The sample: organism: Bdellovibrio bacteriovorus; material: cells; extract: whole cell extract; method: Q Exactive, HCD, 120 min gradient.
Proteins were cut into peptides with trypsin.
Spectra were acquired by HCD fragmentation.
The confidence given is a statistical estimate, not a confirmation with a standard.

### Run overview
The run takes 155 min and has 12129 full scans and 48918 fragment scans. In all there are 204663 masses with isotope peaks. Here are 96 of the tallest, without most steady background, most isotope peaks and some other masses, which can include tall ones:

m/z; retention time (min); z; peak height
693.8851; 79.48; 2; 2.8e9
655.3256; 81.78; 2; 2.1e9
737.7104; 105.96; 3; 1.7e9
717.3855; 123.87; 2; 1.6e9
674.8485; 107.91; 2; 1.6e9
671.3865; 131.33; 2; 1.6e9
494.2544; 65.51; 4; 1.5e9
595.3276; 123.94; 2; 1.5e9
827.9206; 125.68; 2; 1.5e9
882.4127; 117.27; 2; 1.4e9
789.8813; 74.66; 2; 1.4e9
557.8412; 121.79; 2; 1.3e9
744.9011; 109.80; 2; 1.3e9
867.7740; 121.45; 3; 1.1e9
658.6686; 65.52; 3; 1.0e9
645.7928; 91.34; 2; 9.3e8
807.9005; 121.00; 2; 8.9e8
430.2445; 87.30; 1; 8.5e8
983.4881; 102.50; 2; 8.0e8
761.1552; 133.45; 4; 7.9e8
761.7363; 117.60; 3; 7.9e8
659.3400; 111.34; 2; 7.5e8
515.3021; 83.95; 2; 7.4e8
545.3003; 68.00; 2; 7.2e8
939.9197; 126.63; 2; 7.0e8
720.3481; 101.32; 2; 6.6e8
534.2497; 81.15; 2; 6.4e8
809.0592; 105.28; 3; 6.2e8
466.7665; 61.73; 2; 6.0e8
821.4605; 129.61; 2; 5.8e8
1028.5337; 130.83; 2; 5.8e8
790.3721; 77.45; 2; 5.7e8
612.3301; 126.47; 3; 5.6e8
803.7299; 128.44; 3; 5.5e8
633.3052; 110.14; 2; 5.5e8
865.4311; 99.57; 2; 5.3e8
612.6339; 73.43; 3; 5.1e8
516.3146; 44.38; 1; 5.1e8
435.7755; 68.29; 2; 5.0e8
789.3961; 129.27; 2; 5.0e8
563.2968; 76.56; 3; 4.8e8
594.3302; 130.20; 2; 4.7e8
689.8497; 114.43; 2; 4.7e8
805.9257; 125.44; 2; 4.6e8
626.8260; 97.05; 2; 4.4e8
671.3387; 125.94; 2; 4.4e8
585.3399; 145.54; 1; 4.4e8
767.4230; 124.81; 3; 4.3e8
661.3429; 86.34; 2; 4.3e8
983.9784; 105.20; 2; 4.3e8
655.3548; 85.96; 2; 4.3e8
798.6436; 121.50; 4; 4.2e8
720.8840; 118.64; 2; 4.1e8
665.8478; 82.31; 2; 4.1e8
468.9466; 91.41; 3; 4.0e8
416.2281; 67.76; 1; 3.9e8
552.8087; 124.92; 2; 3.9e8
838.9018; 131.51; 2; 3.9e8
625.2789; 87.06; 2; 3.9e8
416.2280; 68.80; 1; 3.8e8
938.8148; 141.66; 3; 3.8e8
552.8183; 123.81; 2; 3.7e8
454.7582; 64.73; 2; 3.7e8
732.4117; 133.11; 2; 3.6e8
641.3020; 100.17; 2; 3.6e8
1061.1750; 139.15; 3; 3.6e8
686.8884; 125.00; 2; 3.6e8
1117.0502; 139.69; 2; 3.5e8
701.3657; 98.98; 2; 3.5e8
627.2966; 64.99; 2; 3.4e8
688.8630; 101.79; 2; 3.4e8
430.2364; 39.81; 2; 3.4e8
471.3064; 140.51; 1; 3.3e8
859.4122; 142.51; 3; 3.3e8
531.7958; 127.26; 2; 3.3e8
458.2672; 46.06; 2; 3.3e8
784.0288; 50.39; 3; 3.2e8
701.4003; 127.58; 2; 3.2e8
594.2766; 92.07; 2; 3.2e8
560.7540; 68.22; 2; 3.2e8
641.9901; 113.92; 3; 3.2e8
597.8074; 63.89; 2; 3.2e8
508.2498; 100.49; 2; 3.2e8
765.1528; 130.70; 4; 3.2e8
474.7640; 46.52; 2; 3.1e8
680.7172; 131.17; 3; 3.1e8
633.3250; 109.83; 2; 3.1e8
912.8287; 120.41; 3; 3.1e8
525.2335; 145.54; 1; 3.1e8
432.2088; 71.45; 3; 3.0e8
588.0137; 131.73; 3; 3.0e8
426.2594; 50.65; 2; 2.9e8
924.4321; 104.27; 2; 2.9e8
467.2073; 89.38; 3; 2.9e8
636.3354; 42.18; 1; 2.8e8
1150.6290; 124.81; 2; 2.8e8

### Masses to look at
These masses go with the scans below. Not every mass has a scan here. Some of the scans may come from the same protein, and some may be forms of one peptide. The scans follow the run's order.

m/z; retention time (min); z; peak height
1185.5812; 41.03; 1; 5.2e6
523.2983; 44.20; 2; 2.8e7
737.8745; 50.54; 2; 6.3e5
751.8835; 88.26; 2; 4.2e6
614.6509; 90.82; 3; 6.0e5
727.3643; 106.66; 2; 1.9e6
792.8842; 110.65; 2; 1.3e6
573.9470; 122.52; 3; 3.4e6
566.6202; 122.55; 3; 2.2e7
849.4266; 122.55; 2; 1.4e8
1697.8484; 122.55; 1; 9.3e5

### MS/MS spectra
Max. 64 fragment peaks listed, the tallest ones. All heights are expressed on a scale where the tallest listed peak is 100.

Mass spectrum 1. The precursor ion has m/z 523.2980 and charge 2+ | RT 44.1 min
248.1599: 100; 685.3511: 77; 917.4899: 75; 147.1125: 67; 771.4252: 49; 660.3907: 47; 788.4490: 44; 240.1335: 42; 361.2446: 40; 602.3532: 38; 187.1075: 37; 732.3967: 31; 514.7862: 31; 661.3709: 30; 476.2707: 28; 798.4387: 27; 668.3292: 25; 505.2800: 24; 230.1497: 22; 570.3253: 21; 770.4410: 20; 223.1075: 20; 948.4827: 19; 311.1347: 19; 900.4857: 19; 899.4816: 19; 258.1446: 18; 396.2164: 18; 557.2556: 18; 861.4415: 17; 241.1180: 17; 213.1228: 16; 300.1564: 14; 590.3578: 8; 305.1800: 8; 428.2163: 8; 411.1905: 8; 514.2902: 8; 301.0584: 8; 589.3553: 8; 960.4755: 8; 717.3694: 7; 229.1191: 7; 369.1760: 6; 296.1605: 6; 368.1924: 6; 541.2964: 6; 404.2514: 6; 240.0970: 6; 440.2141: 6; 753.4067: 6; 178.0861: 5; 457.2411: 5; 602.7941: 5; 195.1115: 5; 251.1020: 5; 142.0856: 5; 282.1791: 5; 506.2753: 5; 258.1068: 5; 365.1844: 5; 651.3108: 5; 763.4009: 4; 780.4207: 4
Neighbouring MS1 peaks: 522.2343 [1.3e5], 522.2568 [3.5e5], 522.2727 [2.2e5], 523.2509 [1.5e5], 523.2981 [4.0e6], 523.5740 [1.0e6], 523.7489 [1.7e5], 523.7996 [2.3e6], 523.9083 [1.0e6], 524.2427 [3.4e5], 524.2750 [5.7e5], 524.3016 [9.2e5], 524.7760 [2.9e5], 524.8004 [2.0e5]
Peptide: KEQALDITK
Est. probability: 50%
Next best: KEQALDLTK, probability 50%
Source protein: Elongation factor G 2 (fusA2, Q6MP77)
Ions assigned (best match): 248.1599 (y2), 685.3511 (b6), 917.4899 (y8), 147.1125 (y1), 771.4252 (y7-NH3), 660.3907 (y6), 788.4490 (y7), 240.1335 (b2-H2O), 361.2446 (y3), 514.7862 (parent-NH3++), 476.2707 (y4), 798.4387 (b7), 668.3292 (b6-NH3), 230.1497 (a2), 570.3253 (b5), 770.4410 (y7-H2O), 900.4857 (b8 13C), 899.4816 (b8), 258.1446 (b2), 241.1180 (b2-NH3), 300.1564 (int. ALD), 428.2163 (int. QALD), 514.2902 (parent-H2O++), 589.3553 (y5), 229.1191 (int. LD), 369.1760 (b3-NH3), 368.1924 (b3-H2O), 240.0970 (int. EQ-H2O), 440.2141 (b4-NH3), 457.2411 (b4), 258.1068 (int. EQ), 780.4207 (b7-H2O)

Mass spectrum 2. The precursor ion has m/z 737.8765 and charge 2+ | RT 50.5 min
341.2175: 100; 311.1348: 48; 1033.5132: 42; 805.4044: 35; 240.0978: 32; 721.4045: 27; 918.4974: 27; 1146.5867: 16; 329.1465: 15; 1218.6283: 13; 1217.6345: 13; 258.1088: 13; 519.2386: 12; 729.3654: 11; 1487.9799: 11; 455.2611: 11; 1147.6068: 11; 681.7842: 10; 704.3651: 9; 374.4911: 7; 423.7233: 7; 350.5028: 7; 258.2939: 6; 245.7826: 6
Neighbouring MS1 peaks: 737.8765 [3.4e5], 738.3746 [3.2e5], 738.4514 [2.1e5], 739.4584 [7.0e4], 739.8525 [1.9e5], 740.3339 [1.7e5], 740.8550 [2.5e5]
Peptide: EQALDITK[+57.0215]NEEK
Est. probability: 35%
Next best: EQALDLTK[+57.0215]NEEK, probability 35%
Source protein: Elongation factor G 2 (fusA2, Q6MP77), if the peptide is right
Ions assigned (best match): 311.1348 (b3-H2O), 1033.5132 (y8), 805.4044 (y6), 240.0978 (b2-H2O), 918.4974 (y7), 1146.5867 (y9), 329.1465 (b3), 1218.6283 (y10 13C), 1217.6345 (y10), 258.1088 (b2), 519.2386 (y4), 729.3654 (parent-NH3++), 704.3651 (y5)

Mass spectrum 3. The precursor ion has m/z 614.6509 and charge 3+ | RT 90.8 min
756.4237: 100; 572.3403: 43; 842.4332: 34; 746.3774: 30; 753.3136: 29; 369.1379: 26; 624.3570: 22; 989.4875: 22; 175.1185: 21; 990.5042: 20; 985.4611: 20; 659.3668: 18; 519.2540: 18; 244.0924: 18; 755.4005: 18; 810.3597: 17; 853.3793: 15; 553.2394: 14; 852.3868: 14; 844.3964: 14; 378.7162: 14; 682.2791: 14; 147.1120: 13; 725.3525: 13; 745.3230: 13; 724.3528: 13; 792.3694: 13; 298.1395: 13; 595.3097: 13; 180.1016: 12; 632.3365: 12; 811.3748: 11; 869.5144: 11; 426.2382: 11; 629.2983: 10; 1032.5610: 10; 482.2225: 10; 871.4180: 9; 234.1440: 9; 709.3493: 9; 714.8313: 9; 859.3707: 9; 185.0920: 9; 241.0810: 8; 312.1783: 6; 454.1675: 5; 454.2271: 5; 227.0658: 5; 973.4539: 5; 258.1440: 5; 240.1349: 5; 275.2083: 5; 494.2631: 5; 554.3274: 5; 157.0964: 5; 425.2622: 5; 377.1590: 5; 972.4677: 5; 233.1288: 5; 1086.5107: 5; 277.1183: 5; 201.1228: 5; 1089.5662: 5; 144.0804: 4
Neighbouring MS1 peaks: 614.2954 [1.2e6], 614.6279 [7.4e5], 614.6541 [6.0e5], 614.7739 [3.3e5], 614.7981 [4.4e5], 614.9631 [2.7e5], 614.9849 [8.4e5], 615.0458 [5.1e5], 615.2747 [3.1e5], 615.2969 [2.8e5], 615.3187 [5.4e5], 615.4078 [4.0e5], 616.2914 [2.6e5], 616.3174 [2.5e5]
Peptide: LM[+15.9949]DAVTYYLPSPAEKK
Est. probability: 90%
Source protein: Elongation factor G 2 (fusA2, Q6MP77)
Ions assigned: 756.4237 (y7), 572.3403 (y5), 659.3668 (y6), 810.3597 (b7), 378.7162 (y7++), 147.1120 (y1), 792.3694 (b7-H2O), 298.1395 (int. PAE), 869.5144 (y8), 629.2983 (b6-H2O), 1032.5610 (y9), 482.2225 (int. PSPAE), 275.2083 (y2), 554.3274 (y5-H2O), 233.1288 (a2), 1086.5107 (b9)
Probable second peptide in the scan: HSDNVEAVFSMAQIHR [z=3] - 175.1185 (y1), 312.1783 (y2), 425.2622 (y3), 454.1675 (b4), 624.3570 (y5), 682.2791 (b6), 753.3136 (b7), 755.4005 (y6), 842.4332 (y7), 852.3868 (b8)

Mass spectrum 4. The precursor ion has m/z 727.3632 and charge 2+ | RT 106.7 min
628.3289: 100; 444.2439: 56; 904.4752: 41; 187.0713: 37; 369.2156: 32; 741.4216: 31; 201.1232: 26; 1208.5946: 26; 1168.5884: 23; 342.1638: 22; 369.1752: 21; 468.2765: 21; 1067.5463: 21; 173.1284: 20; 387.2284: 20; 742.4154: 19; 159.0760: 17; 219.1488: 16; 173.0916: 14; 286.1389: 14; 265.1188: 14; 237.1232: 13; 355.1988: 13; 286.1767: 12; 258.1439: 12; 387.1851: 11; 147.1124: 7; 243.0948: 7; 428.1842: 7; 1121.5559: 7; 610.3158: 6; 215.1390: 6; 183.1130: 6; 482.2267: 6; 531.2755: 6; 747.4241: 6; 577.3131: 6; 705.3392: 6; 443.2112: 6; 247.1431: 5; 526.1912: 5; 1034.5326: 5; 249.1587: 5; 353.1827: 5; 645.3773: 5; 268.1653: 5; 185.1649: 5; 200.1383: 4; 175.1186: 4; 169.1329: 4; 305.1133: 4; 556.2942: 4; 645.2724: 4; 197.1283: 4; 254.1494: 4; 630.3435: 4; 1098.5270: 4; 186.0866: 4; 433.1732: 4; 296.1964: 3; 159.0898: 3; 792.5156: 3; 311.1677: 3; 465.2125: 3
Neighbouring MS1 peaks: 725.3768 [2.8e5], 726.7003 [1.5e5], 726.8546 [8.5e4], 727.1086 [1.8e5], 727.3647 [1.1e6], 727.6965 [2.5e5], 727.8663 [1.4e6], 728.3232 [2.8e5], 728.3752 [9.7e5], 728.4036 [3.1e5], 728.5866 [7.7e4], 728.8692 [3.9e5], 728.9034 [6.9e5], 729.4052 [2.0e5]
Peptide: DAVTYYLPSPAEK
Est. probability: 99%
Source protein: Elongation factor G 2 (fusA2, Q6MP77)
Ions assigned: 628.3289 (y6), 444.2439 (y4), 904.4752 (y8), 187.0713 (b2), 201.1232 (int. VT), 1168.5884 (y10), 369.1752 (b4-H2O), 1067.5463 (y9), 173.1284 (int. VT-CO), 159.0760 (a2), 286.1389 (b3), 265.1188 (int. TY), 237.1232 (int. TY-CO), 258.1439 (a3), 387.1851 (b4), 147.1124 (y1), 610.3158 (y6-H2O), 183.1130 (int. VT-H2O), 482.2267 (int. PSPAE), 531.2755 (y5), 353.1827 (int. PSPA)

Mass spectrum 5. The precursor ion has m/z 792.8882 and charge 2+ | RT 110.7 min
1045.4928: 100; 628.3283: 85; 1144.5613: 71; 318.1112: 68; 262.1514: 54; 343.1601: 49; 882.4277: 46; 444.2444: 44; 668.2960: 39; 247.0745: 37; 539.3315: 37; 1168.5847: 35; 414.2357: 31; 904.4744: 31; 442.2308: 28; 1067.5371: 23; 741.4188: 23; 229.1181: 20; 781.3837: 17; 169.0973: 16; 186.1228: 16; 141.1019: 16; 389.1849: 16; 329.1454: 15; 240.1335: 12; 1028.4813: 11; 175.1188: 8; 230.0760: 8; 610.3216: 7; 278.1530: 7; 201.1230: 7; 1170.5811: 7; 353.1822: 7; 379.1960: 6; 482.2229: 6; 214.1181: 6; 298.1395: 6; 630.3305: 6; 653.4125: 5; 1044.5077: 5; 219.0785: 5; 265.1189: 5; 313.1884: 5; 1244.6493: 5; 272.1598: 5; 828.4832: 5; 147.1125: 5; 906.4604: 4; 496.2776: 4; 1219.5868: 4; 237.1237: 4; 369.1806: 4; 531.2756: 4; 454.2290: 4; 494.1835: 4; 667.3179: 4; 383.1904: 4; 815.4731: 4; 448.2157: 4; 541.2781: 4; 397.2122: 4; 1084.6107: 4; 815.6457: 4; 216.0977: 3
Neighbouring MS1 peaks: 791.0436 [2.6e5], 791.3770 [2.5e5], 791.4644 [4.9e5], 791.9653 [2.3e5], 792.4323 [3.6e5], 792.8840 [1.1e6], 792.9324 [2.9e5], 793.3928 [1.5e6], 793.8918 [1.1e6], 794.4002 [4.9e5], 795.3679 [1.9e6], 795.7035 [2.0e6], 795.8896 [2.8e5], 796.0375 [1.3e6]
Against scan 4, the neutral mass is about 131.05 Da heavier. The peaks in common include scan 4's y1, y4, y5, y6, y8, y9 and y10.
Peptide: MDAVTYYLPSPAEK
Est. probability: 99%
Source protein: Elongation factor G 2 (fusA2, Q6MP77)
Ions assigned: 628.3283 (y6), 318.1112 (b3), 444.2444 (y4), 247.0745 (b2), 1168.5847 (y10), 904.4744 (y8), 1067.5371 (y9), 741.4188 (y7), 610.3216 (y6-H2O), 353.1822 (int. PSPA), 482.2229 (int. PSPAE), 298.1395 (int. PAE), 219.0785 (a2), 272.1598 (int. AVT), 147.1125 (y1), 531.2756 (y5)

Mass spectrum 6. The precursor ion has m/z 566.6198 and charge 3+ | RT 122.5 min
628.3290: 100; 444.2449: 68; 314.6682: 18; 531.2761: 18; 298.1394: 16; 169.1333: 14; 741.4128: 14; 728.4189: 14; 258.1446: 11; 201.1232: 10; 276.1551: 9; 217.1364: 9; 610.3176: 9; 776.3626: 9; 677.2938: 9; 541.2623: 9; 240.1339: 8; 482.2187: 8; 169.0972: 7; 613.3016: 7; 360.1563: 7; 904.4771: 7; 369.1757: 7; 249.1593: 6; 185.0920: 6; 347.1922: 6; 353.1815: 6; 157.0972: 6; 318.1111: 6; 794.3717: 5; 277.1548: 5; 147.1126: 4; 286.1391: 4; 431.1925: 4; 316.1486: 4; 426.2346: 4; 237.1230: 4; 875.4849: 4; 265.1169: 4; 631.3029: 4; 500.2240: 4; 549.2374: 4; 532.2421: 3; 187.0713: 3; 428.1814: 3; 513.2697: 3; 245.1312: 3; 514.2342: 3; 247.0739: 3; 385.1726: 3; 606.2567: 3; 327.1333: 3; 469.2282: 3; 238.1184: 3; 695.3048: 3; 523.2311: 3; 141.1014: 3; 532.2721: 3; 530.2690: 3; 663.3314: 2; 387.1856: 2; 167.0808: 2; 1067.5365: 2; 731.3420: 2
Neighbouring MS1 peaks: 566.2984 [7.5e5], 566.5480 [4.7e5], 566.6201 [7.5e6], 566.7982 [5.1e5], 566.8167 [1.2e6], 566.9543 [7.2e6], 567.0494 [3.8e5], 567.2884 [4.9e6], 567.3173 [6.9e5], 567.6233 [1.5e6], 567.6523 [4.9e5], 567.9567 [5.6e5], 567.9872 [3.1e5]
Against scan 5, the neutral mass is about 113.08 Da heavier. Shared peaks include that scan's y1, y4, y5, y6, y7, y8 and y9. Shifted by that mass: scan 5's b2 to 360.1563 (b3 here), b3 to 431.1925 (b4 here).
Peptide: LMDAVTYYLPSPAEK
Est. probability: 99%
Source protein: Elongation factor G 2 (fusA2, Q6MP77)
Ions assigned: 628.3290 (y6), 444.2449 (y4), 314.6682 (y6++), 531.2761 (y5), 298.1394 (int. PAE), 741.4128 (y7), 258.1446 (y2-H2O), 201.1232 (int. VT), 276.1551 (y2), 217.1364 (a2), 610.3176 (y6-H2O), 776.3626 (b7-H2O), 541.2623 (int. TYYL), 169.0972 (int. PA), 613.3016 (b6-H2O), 360.1563 (b3), 904.4771 (y8), 249.1593 (int. YL-CO), 185.0920 (int. PS), 347.1922 (y3), 353.1815 (int. PSPA), 157.0972 (int. PS-CO), 318.1111 (int. MDA), 794.3717 (b7), 277.1548 (int. YL), 147.1126 (y1), 286.1391 (int. DAV), 431.1925 (b4), 426.2346 (y4-H2O), 237.1230 (int. TY-CO), 265.1169 (int. TY), 187.0713 (int. DA), 428.1814 (int. TYY), 513.2697 (y5-H2O), 245.1312 (b2), 247.0739 (int. MD), 385.1726 (int. SPAE), 327.1333 (int. YY), 141.1014 (int. PA-CO), 530.2690 (b5), 387.1856 (int. DAVT), 167.0808 (int. PS-H2O), 1067.5365 (y9)

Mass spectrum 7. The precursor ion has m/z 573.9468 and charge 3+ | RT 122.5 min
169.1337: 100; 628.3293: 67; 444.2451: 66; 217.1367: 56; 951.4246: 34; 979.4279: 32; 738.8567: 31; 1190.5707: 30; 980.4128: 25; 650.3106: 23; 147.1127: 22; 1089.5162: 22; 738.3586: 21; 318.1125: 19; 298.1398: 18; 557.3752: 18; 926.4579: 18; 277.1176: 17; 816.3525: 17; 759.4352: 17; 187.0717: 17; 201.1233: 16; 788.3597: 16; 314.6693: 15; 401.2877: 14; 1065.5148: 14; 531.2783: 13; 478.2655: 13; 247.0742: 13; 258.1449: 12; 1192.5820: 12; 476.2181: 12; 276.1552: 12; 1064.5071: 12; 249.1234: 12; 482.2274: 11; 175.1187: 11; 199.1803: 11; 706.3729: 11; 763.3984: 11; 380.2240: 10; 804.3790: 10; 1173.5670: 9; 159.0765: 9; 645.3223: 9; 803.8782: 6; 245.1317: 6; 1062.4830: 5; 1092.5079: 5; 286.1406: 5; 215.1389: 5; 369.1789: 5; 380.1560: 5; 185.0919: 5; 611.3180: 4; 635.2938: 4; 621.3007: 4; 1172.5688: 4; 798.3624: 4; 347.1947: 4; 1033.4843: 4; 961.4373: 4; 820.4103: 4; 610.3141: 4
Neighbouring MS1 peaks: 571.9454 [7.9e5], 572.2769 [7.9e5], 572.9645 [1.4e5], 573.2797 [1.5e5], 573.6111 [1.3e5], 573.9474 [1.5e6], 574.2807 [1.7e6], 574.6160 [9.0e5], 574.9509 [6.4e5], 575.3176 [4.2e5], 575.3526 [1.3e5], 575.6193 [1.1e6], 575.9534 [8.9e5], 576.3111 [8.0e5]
Peptide: unassigned

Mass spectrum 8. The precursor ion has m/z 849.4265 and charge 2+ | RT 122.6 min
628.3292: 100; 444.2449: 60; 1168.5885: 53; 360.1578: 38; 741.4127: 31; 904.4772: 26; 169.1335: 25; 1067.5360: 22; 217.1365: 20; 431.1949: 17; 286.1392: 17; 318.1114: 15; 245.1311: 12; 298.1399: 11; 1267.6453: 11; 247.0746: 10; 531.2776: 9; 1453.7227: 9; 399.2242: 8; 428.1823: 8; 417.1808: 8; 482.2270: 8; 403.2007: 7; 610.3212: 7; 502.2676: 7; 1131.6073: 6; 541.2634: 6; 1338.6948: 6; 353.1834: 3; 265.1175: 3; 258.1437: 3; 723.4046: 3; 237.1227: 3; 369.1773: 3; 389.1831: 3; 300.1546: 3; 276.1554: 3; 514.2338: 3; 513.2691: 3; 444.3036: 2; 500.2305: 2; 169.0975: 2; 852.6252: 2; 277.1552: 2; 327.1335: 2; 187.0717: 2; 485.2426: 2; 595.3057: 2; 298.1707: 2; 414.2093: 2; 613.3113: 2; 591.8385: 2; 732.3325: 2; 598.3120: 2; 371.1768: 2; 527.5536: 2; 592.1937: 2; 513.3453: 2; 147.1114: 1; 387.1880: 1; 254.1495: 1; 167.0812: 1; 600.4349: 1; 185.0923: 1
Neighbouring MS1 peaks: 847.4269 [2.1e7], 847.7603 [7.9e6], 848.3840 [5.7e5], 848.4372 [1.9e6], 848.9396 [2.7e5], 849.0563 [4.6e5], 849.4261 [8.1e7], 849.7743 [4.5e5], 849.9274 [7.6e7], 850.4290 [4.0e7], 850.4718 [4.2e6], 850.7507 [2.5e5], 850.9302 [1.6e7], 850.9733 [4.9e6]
Same neutral mass as scan 6, at another charge and at about the same time. Shared peaks include scan 6's y1, y2, y4, y5, y6, y7, y8 and y9.
Peptide: LMDAVTYYLPSPAEK
Est. probability: 99%
Source protein: Elongation factor G 2 (fusA2, Q6MP77)
Ions assigned: 628.3292 (y6), 444.2449 (y4), 1168.5885 (y10), 360.1578 (b3), 741.4127 (y7), 904.4772 (y8), 1067.5360 (y9), 217.1365 (a2), 431.1949 (b4), 286.1392 (int. DAV), 318.1114 (int. MDA), 245.1311 (b2), 298.1399 (int. PAE), 1267.6453 (y11), 247.0746 (int. MD), 531.2776 (y5), 1453.7227 (y13), 428.1823 (int. TYY), 417.1808 (int. MDAV), 482.2270 (int. PSPAE), 403.2007 (a4), 610.3212 (y6-H2O), 541.2634 (int. TYYL), 1338.6948 (y12), 353.1834 (int. PSPA), 265.1175 (int. TY), 258.1437 (y2-H2O), 723.4046 (y7-H2O), 237.1227 (int. TY-CO), 276.1554 (y2), 513.2691 (y5-H2O), 169.0975 (int. PA), 277.1552 (int. YL), 327.1335 (int. YY), 187.0717 (int. DA), 147.1114 (y1), 387.1880 (int. DAVT), 167.0812 (int. PS-H2O), 185.0923 (int. PS)

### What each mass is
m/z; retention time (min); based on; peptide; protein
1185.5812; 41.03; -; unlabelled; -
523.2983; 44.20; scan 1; KEQALDITK (I or L uncertain); fusA2
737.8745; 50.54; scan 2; EQALDITK[+57.0215]NEEK (only a guess); fusA2, if the peptide is right
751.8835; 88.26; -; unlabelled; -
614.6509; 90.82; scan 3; LM[+15.9949]DAVTYYLPSPAEKK; fusA2
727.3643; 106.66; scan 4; DAVTYYLPSPAEK; fusA2
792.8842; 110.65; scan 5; MDAVTYYLPSPAEK; fusA2
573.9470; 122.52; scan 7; unlabelled; -
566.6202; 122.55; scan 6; LMDAVTYYLPSPAEK; fusA2
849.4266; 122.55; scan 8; LMDAVTYYLPSPAEK; fusA2
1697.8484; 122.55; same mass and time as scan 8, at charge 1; LMDAVTYYLPSPAEK; fusA2

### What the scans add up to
- Scans 1, 3, 4, 5, 6 and 8: 5 peptides of Elongation factor G 2 (fusA2, Q6MP77). These scans cover residues 273-296 of its 702 residues. Scan 2 may belong here too.